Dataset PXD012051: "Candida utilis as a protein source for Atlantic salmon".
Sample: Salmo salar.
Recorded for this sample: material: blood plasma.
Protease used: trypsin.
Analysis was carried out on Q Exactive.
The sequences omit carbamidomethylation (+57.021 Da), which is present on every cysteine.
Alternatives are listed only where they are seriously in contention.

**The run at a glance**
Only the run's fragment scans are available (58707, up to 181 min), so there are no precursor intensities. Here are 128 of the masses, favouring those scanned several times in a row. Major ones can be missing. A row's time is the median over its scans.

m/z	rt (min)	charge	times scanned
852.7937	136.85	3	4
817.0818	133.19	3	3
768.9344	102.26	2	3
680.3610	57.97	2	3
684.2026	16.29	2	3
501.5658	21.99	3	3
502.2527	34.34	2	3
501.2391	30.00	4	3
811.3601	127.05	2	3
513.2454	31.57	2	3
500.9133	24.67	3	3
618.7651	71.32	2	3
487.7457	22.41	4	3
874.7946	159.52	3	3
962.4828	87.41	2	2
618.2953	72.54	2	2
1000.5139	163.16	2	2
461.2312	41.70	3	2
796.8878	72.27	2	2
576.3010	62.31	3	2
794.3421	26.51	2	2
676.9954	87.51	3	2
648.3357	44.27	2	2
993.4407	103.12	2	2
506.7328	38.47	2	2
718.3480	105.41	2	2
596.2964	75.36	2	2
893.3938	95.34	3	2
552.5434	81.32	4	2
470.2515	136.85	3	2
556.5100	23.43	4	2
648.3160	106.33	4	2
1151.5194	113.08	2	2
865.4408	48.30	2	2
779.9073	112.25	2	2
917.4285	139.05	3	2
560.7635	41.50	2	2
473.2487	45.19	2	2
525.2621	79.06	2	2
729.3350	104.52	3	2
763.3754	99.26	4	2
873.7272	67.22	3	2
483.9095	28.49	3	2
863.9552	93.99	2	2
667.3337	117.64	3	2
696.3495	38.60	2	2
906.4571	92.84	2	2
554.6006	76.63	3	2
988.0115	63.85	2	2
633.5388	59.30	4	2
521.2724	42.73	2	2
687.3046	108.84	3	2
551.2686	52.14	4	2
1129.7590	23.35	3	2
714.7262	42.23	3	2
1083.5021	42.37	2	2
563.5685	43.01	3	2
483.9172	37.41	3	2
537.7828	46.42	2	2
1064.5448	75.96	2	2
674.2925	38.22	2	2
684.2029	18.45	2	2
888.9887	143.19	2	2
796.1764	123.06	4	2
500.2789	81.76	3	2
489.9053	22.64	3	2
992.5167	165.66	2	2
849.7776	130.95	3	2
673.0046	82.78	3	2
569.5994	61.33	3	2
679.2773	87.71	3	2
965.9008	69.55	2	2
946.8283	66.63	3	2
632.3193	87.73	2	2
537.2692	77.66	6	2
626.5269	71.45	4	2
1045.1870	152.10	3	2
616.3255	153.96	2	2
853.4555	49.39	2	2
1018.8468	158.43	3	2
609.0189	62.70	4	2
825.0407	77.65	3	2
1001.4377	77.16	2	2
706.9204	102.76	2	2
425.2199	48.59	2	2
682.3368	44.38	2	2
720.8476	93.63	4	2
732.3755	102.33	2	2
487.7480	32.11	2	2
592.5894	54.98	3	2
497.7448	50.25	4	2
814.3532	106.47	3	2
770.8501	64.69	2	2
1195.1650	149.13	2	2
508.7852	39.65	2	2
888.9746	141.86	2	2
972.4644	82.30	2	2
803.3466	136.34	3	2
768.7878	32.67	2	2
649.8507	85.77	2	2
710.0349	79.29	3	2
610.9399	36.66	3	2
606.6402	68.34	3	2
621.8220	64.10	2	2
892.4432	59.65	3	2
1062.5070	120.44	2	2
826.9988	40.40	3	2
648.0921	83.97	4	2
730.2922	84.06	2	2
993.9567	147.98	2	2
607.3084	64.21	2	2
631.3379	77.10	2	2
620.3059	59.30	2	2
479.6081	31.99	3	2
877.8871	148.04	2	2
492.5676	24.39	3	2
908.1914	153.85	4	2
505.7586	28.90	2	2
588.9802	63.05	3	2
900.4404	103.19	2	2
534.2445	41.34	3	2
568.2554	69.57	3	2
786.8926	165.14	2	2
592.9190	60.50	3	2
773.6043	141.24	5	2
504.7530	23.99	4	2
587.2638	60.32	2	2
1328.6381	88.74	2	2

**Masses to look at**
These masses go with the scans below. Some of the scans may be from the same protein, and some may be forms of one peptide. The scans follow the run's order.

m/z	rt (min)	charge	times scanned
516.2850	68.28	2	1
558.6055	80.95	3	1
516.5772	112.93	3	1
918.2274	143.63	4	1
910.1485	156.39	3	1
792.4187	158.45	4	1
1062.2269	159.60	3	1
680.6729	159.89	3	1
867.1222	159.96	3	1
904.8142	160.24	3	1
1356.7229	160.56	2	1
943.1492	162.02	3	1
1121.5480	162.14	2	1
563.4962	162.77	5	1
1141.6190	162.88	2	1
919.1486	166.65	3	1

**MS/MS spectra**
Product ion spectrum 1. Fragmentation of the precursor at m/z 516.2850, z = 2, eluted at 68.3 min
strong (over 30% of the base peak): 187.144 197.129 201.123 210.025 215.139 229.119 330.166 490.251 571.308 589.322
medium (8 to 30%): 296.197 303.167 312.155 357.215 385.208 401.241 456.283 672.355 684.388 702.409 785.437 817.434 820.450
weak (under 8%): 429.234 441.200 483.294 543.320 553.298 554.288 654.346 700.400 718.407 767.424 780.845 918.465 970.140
Labelled peaks:
mz,ion
490.251,y4
589.322,y5 +V
702.409,y6 +I
817.434,y7 +D
918.465,y8 +T
215.139,b2 +IT
330.166,b3 +D
785.437,b7
229.119,y2-18
571.308,y5-18
684.388,y6-18
197.129,b2-18
312.155,b3-18
767.424,b7-18
187.144,a2
357.215,int. KDL
429.234,int. TDIV
456.283,int. DIVK
Rank 1: ITDIVKDLD
Probability correct: 99%
Close rivals: none close
Protein: Alpha-1-antitrypsin homolog (LOC106608112, A0A1S3SAE4)

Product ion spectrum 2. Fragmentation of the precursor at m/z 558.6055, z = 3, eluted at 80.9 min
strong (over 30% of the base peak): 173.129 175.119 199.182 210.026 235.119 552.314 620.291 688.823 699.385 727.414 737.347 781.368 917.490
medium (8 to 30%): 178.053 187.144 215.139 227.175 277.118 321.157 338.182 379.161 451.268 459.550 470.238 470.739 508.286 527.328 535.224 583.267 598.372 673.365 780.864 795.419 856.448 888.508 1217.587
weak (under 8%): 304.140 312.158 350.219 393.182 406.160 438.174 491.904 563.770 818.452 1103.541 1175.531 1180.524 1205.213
Labelled peaks:
mz,ion
175.119,y1 +R
338.182,y2 +Y
451.268,y3 +L
552.314,y4 +T
699.385,y5 +F
917.490,y7 +FA
620.291,y10^2 +NAD(na)
688.823,y11^2 +H
459.550,y11^3
737.347,y12^2 +P
491.904,y12^3
780.864,y13^2 +S
379.161,b7^2
321.157,y2-17
173.129,a2
187.144,int. TL-28
215.139,int. TL
235.119,int. PH
781.368,y13^2 iso1
Rank 1: LSPHNADFAFTLYR plus a sodium ion in place of a proton (+21.982 Da), site not determined
Probability correct: 90%
Close rivals: none close
Protein: Alpha-1-antitrypsin homolog (LOC106608112, A0A1S3SAE4)

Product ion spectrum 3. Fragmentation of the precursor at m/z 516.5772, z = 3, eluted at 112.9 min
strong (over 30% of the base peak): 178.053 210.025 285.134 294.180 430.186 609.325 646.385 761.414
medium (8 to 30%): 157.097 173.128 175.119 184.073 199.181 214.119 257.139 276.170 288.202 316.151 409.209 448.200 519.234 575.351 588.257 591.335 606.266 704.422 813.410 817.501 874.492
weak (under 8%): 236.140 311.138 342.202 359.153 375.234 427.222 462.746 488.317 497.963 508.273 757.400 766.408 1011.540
Labelled peaks:
mz,ion
294.180,y2 +FK
409.209,y3 +D
508.273,y4 +V
609.325,y5 +T
813.410,y7 +GF
285.134,b2 +HF
448.200,b3 +Y
519.234,b4 +A
606.266,b5 +S
276.170,y2-18
430.186,b3-18
588.257,b5-18
359.153,b6-18^2
257.139,a2
316.151,int. TVD
Rank 1: HFYASEGFTVDFK
Probability correct: 99%
Close rivals: none close
Protein: Alpha-1-antitrypsin homolog (LOC106608112, A0A1S3SAE4)

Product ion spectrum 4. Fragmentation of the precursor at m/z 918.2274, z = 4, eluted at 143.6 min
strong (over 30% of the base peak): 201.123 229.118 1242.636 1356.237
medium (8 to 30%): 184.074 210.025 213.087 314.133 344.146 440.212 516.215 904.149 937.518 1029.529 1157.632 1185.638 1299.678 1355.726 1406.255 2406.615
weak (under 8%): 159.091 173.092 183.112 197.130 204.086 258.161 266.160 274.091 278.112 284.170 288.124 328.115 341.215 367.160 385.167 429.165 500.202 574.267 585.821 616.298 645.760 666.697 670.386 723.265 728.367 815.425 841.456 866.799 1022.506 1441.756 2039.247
Labelled peaks:
mz,ion
284.170,y2 +HK
670.386,y6
1029.529,y9 +PFD
1157.632,y10 +K
1185.638,y19^2
1242.636,y20^2 +N
1355.726,y22^2 +LI
904.149,y22^3
229.118,b2 +DL
344.146,b3 +D
266.160,y2-18
201.123,a2
173.092,int. TA
213.087,int. DP
278.112,int. NY
314.133,int. PDT
328.115,int. DPD
341.215,int. LIN
159.091,Imm-W
1356.237,y22^2 iso1
Rank 1: DLDPDTAMVLINYIFFRGKWDKPFDATLTHK selected as M+2
Probability correct: 85%
Close rivals: none close
Protein: Alpha-1-antitrypsin homolog (LOC106608112, A0A1S3SAE4)

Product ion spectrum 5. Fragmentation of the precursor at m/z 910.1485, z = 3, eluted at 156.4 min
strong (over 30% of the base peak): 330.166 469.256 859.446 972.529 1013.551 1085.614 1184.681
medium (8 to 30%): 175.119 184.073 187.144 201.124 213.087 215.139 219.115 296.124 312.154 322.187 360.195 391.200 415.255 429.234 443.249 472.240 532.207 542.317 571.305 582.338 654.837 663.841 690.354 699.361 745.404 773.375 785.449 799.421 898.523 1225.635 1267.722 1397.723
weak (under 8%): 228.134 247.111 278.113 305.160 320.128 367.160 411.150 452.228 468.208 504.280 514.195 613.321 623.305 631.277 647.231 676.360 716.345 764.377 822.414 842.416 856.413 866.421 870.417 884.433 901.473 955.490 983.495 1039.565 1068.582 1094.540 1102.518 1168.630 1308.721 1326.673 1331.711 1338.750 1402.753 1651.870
Labelled peaks:
mz,ion
175.119,y1 +R
322.187,y2 +F
469.256,y3 +F
582.338,y4 +I
745.404,y5 +Y
859.446,y6 +N
972.529,y7 +I
1085.614,y8 +L
1184.681,y9 +V
1331.711,y10 +M(ox)
1402.753,y11 +A
215.139,b2 +IT
330.166,b3 +D
443.249,b4 +I
542.317,b5 +V
898.523,b8 +KDL
1013.551,b9 +D
1225.635,b11 +PD
613.321,b11^2
1326.673,b12 +T
663.841,b12^2
1397.723,b13 +A
699.361,b13^2
822.414,b15^2 +M(ox)V
305.160,y2-17
452.228,y3-17
842.416,y6-17
1068.582,y8-17
1267.722,y10-64
1338.750,y11-64
312.154,b3-18
654.837,b12-18^2
690.354,b13-18^2
187.144,a2
415.255,a4
213.087,int. DP
219.115,int. M(ox)V-28
228.134,int. IN
247.111,int. M(ox)V
278.113,int. NY
320.128,int. TAM(ox)
360.195,int. M(ox)VL
391.200,int. INY
429.234,int. TDIV
472.240,int. KDLD
504.280,int. LINY
532.207,int. PDTAM(ox)
631.277,int. PDTAM(ox)V
Rank 1: ITDIVKDLDPDTAM(ox)VLINYIFFR
Probability correct: 99%
Close rivals: none close
Protein: Alpha-1-antitrypsin homolog (LOC106608112, A0A1S3SAE4)

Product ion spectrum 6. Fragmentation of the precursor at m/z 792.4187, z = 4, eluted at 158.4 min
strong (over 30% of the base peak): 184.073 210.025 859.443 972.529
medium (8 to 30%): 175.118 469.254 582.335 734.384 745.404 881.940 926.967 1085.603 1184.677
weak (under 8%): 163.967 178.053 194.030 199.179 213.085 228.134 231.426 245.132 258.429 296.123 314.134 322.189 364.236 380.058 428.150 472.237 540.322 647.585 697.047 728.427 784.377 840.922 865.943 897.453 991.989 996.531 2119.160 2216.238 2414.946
Labelled peaks:
mz,ion
175.118,y1 +R
322.189,y2 +F
469.254,y3 +F
582.335,y4 +I
745.404,y5 +Y
859.443,y6 +N
972.529,y7 +I
1085.603,y8 +L
1184.677,y9 +V
784.377,b7
897.453,b8 +I
996.531,b9 +V
734.384,b13^2
991.989,b18^2
213.085,b2-17
881.940,b16-18^2
228.134,int. IN
296.123,int. PDT-18
314.134,int. PDT
472.237,int. KDLD
Rank 1: TQDKITD(-h2o)IVKDLDPDTAMVLINYIFFR
Probability correct: 35%
Close rivals: TQD(-h2o)KITDIVKDLDPDTAMVLINYIFFR - 35%; TQDKIT(-h2o)DIVKDLDPDTAMVLINYIFFR - 10%
Protein: Alpha-1-antitrypsin homolog (LOC106608112, A0A1S3SAE4)

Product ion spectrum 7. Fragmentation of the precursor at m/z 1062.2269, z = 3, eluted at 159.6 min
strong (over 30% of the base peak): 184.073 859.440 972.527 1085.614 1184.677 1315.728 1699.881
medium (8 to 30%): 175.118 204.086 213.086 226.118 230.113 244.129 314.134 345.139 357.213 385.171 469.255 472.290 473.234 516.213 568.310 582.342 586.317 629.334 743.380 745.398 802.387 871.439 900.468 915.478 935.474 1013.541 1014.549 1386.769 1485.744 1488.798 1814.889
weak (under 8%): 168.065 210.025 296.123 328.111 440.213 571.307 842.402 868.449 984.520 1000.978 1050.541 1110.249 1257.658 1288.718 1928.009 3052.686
Compared with scan 5, the neutral mass is about 456.24 Da heavier. Shared peaks include that scan's y1, y3, y4, y5, y6, y7, y8 and y9. Moved by the same mass, divided by the ion's charge: that scan's b15^2 to 1050.541 (b19^2 here).
Labelled peaks:
mz,ion
175.118,y1 +R
469.255,y3 +FF
582.342,y4 +I
745.398,y5 +Y
859.440,y6 +N
972.527,y7 +I
1085.614,y8 +L
1184.677,y9 +V
1315.728,y10 +M
1386.769,y11 +A
1699.881,y14 +PDT
1814.889,y15 +D
1928.009,y16 +L
230.113,b2 +TQ
345.139,b3 +D
473.234,b4 +K
586.317,b5 +I
802.387,b7 +TD
915.478,b8 +I
1014.549,b9 +V
1257.658,b11 +KD
629.334,b11^2
743.380,b13^2 +LD
935.474,b17^2
1000.978,b18^2 +M
1050.541,b19^2 +V
213.086,b2-17
328.111,b3-17
568.310,b5-18
244.129,int. DK
296.123,int. PDT-18
314.134,int. PDT
357.213,int. DKI
385.171,int. PDTA
516.213,int. PDTAM
Rank 1: TQDKITDIVKDLDPDTAMVLINYIFFR
Probability correct: 99%
Close rivals: none close
Protein: Alpha-1-antitrypsin homolog (LOC106608112, A0A1S3SAE4)

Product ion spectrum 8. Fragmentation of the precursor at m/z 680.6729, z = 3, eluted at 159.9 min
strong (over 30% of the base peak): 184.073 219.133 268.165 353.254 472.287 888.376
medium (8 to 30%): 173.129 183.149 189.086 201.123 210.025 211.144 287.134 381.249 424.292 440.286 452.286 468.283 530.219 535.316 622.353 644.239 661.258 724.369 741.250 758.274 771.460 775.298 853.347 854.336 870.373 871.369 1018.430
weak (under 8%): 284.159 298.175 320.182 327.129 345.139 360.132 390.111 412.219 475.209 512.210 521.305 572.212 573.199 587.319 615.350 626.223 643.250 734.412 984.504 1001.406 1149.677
Labelled peaks:
mz,ion
219.133,y2 +SL
320.182,y3 +T
771.460,y8
287.134,b3 +ANT
530.219,b5 +EN
661.258,b6 +M
775.298,b7 +N
888.376,b8 +I
201.123,y2-18
512.210,b5-18
643.250,b6-18
644.239,b6-17
758.274,b7-17
870.373,b8-18
871.369,b8-17
1018.430,b9-17
268.165,int. PLG
298.175,int. SPL
327.129,int. NTE-18
345.139,int. NTE
360.132,int. NMN
381.249,int. PLGI
452.286,int. PLGIA
Rank 1: ANTENMNIFFSPLGIATSL
Probability correct: 90%
Close rivals: none close
Protein: Alpha-1-antitrypsin homolog (LOC106608112, A0A1S3SAE4)

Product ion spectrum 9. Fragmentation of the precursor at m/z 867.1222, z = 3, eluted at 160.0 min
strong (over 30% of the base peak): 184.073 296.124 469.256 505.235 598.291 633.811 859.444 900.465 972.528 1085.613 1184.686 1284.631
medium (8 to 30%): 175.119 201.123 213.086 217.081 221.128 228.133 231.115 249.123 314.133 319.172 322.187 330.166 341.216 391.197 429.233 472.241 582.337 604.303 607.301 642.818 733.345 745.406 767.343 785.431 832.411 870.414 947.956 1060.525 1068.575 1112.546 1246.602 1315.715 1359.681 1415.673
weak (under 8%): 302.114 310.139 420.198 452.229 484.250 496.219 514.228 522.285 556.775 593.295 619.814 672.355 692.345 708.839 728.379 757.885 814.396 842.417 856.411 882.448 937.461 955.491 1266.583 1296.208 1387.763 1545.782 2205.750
Relative to scan 7, the neutral mass is about 585.31 Da lighter. Shared peaks include scan 7's y3, y4, y5, y6, y7, y8, y9 and y10. Moved by the same mass, divided by the ion's charge: that scan's b8 to 330.166 (b3 here), b9 to 429.233 (b4 here), b11 to 672.355 (b6 here), b17^2 to 642.818 (b12^2 here).
Labelled peaks:
mz,ion
175.119,y1 +R
322.187,y2 +F
469.256,y3 +F
582.337,y4 +I
745.406,y5 +Y
859.444,y6 +N
972.528,y7 +I
1085.613,y8 +L
1184.686,y9 +V
1315.715,y10 +M
217.081,b2 +TD
330.166,b3 +I
429.233,b4 +V
672.355,b6 +KD
900.465,b8 +LD
1112.546,b10 +PD
556.775,b10^2
607.301,b11^2 +T
1284.631,b12 +A
642.818,b12^2
1415.673,b13 +M
452.229,y3-17
728.379,y5-17
842.417,y6-17
882.448,b8-18
598.291,b11-18^2
633.811,b12-18^2
213.086,int. DP
228.133,int. IN
231.115,int. MV
296.124,int. PDT-18
314.133,int. PDT
341.216,int. LIN
391.197,int. INY
472.241,int. KDLD
Rank 1: TDIVKDLDPDTAMVLINYIFFR
Probability correct: 99%
Close rivals: none close
Protein: Alpha-1-antitrypsin homolog (LOC106608112, A0A1S3SAE4)

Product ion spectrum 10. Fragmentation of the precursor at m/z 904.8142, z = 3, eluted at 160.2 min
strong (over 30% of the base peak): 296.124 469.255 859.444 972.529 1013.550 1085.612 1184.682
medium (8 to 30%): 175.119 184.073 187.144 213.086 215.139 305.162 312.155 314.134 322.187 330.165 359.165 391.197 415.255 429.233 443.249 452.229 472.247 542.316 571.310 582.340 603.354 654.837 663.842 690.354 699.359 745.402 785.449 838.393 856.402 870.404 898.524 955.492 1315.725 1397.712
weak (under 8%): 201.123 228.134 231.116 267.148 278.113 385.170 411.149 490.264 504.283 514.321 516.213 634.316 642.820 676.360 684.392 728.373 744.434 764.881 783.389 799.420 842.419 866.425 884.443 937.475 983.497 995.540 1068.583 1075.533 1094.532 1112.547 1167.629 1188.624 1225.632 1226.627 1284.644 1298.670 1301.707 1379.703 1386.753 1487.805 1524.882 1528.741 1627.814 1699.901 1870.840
Against scan 5, this peptide measures about 16.00 Da lighter. Recurring here: scan 5's y2, y3, y4, y5, y6, y7, y8 and y9. Shifted by that mass: scan 5's y10 to 1315.725, y11 to 1386.753.
Labelled peaks:
mz,ion
175.119,y1 +R
322.187,y2 +F
469.255,y3 +F
582.340,y4 +I
745.402,y5 +Y
859.444,y6 +N
972.529,y7 +I
1085.612,y8 +L
1184.682,y9 +V
1315.725,y10 +M
1386.753,y11 +A
1487.805,y12 +T
215.139,b2 +IT
330.165,b3 +D
443.249,b4 +I
542.316,b5 +V
898.524,b8 +KDL
1013.550,b9 +D
1225.632,b11 +PD
663.842,b12^2 +T
1397.712,b13 +A
699.359,b13^2
1528.741,b14 +M
764.881,b14^2
1627.814,b15 +V
305.162,y2-17
452.229,y3-17
728.373,y5-17
842.419,y6-17
1068.583,y8-17
312.155,b3-18
995.540,b9-18
654.837,b12-18^2
1379.703,b13-18
690.354,b13-18^2
187.144,a2
415.255,a4
514.321,a5
213.086,int. DP
228.134,int. IN
231.116,int. MV
278.113,int. NY
296.124,int. PDT-18
314.134,int. PDT
385.170,int. PDTA
391.197,int. INY
429.233,int. TDIV
504.283,int. LINY
516.213,int. PDTAM
1226.627,b11 iso1
Rank 1: ITDIVKDLDPDTAMVLINYIFFR
Probability correct: 99%
Close rivals: none close
Protein: Alpha-1-antitrypsin homolog (LOC106608112, A0A1S3SAE4)

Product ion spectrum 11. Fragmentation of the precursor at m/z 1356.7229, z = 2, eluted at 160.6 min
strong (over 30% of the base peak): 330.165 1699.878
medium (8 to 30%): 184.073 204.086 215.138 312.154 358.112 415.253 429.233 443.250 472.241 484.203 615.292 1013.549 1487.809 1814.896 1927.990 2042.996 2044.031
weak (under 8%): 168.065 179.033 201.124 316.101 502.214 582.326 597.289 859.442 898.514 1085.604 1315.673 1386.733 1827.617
The same neutral mass as scan 10, at another charge and at about the same time. Recurring here: scan 10's b3, b4, b8, b9, y6, y8, y11 and y12.
Labelled peaks:
mz,ion
859.442,y6
1085.604,y8 +LI
1386.733,y11 +AMV
1487.809,y12 +T
1699.878,y14 +PD
1814.896,y15 +D
1927.990,y16 +L
2042.996,y17 +D
215.138,b2 +IT
330.165,b3 +D
443.250,b4 +I
898.514,b8
1013.549,b9 +D
312.154,b3-18
415.253,a4
429.233,int. TDIV
472.241,int. KDLD
Rank 1: ITDIVKDLDPDTAMVLINYIFFR
Probability correct: 99%
Close rivals: none close
Protein: Alpha-1-antitrypsin homolog (LOC106608112, A0A1S3SAE4)

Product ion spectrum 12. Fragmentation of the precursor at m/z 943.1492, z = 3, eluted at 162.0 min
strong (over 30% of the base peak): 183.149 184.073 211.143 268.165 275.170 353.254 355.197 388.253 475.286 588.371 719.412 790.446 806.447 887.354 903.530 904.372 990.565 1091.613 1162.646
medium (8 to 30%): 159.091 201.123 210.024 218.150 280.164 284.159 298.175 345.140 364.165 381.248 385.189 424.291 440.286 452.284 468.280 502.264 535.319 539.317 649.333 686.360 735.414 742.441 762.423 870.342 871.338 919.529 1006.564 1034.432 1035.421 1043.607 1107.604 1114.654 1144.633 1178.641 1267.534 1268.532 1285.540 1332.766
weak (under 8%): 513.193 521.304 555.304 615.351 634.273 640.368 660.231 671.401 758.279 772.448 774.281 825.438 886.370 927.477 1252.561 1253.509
Labelled peaks:
mz,ion
218.150,y2 +AK
275.170,y3 +G
388.253,y4 +L
475.286,y5 +S
588.371,y6 +L
719.412,y7 +M
790.446,y8 +A
903.530,y9 +L
990.565,y10 +S
1091.613,y11 +T
1162.646,y12 +A
1332.766,y14 +GI
904.372,b8
1285.540,b11 +FFS
201.123,y2-17
1144.633,y12-18
513.193,b5-17
660.231,b6-17
886.370,b8-18
887.354,b8-17
1034.432,b9-17
1267.534,b11-18
1268.532,b11-17
183.149,int. PL-28
211.143,int. PL
268.165,int. PLG
280.164,int. SPL-18
298.175,int. SPL
345.140,int. NTE
355.197,int. SPLG
381.248,int. PLGI
452.284,int. PLGIA
Rank 1: ANTENM(ox)NIFFSPLGIATSLAMLSLGAK
Probability correct: 99%
Close rivals: none close
Protein: Alpha-1-antitrypsin homolog (LOC106608112, A0A1S3SAE4)

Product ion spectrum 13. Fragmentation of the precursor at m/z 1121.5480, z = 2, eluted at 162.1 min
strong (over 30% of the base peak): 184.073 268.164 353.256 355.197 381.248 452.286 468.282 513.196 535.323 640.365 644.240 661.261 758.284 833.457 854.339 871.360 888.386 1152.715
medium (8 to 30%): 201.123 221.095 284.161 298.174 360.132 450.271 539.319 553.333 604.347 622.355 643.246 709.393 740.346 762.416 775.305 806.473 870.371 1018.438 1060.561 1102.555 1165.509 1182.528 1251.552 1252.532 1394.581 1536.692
Against scan 8, this peptide measures about 202.08 Da heavier. Shared peaks include scan 8's b6, b7 and b8.
Labelled peaks:
mz,ion
221.095,y2 +AM
1060.561,y11
661.261,b6
775.305,b7 +N
888.386,b8 +I
1182.528,b10 +FF
1536.692,b14
513.196,b5-17
643.246,b6-18
644.240,b6-17
758.284,b7-17
870.371,b8-18
871.360,b8-17
1018.438,b9-17
1165.509,b10-17
1251.552,b11-18
1252.532,b11-17
268.164,int. PLG
298.174,int. SPL
355.197,int. SPLG
360.132,int. NMN
381.248,int. PLGI
452.286,int. PLGIA
553.333,int. PLGIAT
Rank 1: ANTENMNIFFSPLGIATSLAM
Probability correct: 90%
Close rivals: none close
Protein: Alpha-1-antitrypsin homolog (LOC106608112, A0A1S3SAE4)

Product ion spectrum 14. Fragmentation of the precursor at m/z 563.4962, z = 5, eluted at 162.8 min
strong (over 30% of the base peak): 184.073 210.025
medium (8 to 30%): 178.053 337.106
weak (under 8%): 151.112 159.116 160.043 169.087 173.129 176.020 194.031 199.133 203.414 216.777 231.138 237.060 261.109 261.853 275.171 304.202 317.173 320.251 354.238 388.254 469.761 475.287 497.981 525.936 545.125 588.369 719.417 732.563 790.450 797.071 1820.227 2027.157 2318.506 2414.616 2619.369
Labelled peaks:
mz,ion
275.171,y3 +GAK
388.254,y4 +L
475.287,y5 +S
588.369,y6 +L
719.417,y7 +M
790.450,y8 +A
Rank 1: ANTENMNIFFSPLGIATSLAMLSLGAK selected as M+2
Probability correct: 55%
Close rivals: none close
Protein: Alpha-1-antitrypsin homolog (LOC106608112, A0A1S3SAE4), if the peptide is right

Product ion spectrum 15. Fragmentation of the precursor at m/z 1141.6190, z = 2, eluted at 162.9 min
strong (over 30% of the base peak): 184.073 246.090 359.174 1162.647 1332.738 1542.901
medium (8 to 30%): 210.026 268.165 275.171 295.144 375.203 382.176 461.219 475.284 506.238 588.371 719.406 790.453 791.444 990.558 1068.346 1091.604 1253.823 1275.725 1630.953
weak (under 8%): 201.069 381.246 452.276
Against scan 12, this peptide measures about 545.20 Da lighter. Recurring here: scan 12's y5, y6, y7, y8, y10, y11, y12 and y14. Shifted by that mass: scan 12's b8 to 359.174 (b3 here).
Labelled peaks:
mz,ion
275.171,y3 +GAK
475.284,y5 +SL
588.371,y6 +L
719.406,y7 +M
790.453,y8 +A
990.558,y10 +SL
1091.604,y11 +T
1162.647,y12 +A
1275.725,y13 +I
1332.738,y14 +G
1542.901,y16 +PL
246.090,b2 +MN
359.174,b3 +I
506.238,b4 +F
268.165,int. PLG
295.144,int. FF
375.203,int. NIF
381.246,int. PLGI
382.176,int. FFS
Rank 1: MNIFFSPLGIATSLAMLSLGAK
Probability correct: 99%
Close rivals: none close
Protein: Alpha-1-antitrypsin homolog (LOC106608112, A0A1S3SAE4)

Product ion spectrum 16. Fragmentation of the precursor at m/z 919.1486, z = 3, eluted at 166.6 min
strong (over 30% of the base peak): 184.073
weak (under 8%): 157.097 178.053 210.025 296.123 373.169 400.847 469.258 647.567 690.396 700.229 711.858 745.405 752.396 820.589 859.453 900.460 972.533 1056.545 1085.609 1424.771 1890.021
Labelled peaks:
mz,ion
469.258,y3 +FFR
745.405,y5 +YI
859.453,y6 +N
972.533,y7 +I
1085.609,y8 +L
157.097,b1 +(carb)-I
373.169,b3 +TD
1056.545,b9
711.858,b13-18^2
Rank 1: (carb)-ITDIVKDLDPDTAMVLINYIFFR
Probability correct: 40%
Close rivals: none close
Protein: Alpha-1-antitrypsin homolog (LOC106608112, A0A1S3SAE4), if the peptide is right

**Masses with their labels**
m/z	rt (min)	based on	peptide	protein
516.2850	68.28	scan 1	ITDIVKDLD	Alpha-1-antitrypsin homolog (A0A1S3SAE4)
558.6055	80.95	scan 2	LSPHNADFAFTLYR and a sodium ion in place of a proton (+21.982 Da), position not fixed by the fragments	Alpha-1-antitrypsin homolog (A0A1S3SAE4)
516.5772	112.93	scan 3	HFYASEGFTVDFK	Alpha-1-antitrypsin homolog (A0A1S3SAE4)
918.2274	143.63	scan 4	DLDPDTAMVLINYIFFRGKWDKPFDATLTHK selected as M+2	Alpha-1-antitrypsin homolog (A0A1S3SAE4)
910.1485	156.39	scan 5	ITDIVKDLDPDTAM(ox)VLINYIFFR	Alpha-1-antitrypsin homolog (A0A1S3SAE4)
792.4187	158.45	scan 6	TQDKITD(-h2o)IVKDLDPDTAMVLINYIFFR (site uncertain)	Alpha-1-antitrypsin homolog (A0A1S3SAE4)
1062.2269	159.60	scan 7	TQDKITDIVKDLDPDTAMVLINYIFFR	Alpha-1-antitrypsin homolog (A0A1S3SAE4)
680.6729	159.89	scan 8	ANTENMNIFFSPLGIATSL	Alpha-1-antitrypsin homolog (A0A1S3SAE4)
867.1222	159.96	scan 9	TDIVKDLDPDTAMVLINYIFFR	Alpha-1-antitrypsin homolog (A0A1S3SAE4)
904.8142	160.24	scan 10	ITDIVKDLDPDTAMVLINYIFFR	Alpha-1-antitrypsin homolog (A0A1S3SAE4)
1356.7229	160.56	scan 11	ITDIVKDLDPDTAMVLINYIFFR	Alpha-1-antitrypsin homolog (A0A1S3SAE4)
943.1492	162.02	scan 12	ANTENM(ox)NIFFSPLGIATSLAMLSLGAK	Alpha-1-antitrypsin homolog (A0A1S3SAE4)
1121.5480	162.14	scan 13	ANTENMNIFFSPLGIATSLAM	Alpha-1-antitrypsin homolog (A0A1S3SAE4)
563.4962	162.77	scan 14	ANTENMNIFFSPLGIATSLAMLSLGAK selected as M+2 (uncertain)	Alpha-1-antitrypsin homolog (A0A1S3SAE4), if the peptide is right
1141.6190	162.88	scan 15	MNIFFSPLGIATSLAMLSLGAK	Alpha-1-antitrypsin homolog (A0A1S3SAE4)
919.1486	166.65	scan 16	(carb)-ITDIVKDLDPDTAMVLINYIFFR (only a guess)	Alpha-1-antitrypsin homolog (A0A1S3SAE4), if the peptide is right

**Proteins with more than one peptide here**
- Scans 1, 2, 3, 4, 5, 6, 7, 8, 9, 10, 11, 12, 13 and 15: 11 peptides of Alpha-1-antitrypsin homolog (LOC106608112, A0A1S3SAE4). These scans cover residues 59-72, 77-103, 168-180 and 197-237 of its 426 residues. Scans 14 and 16 may belong here too.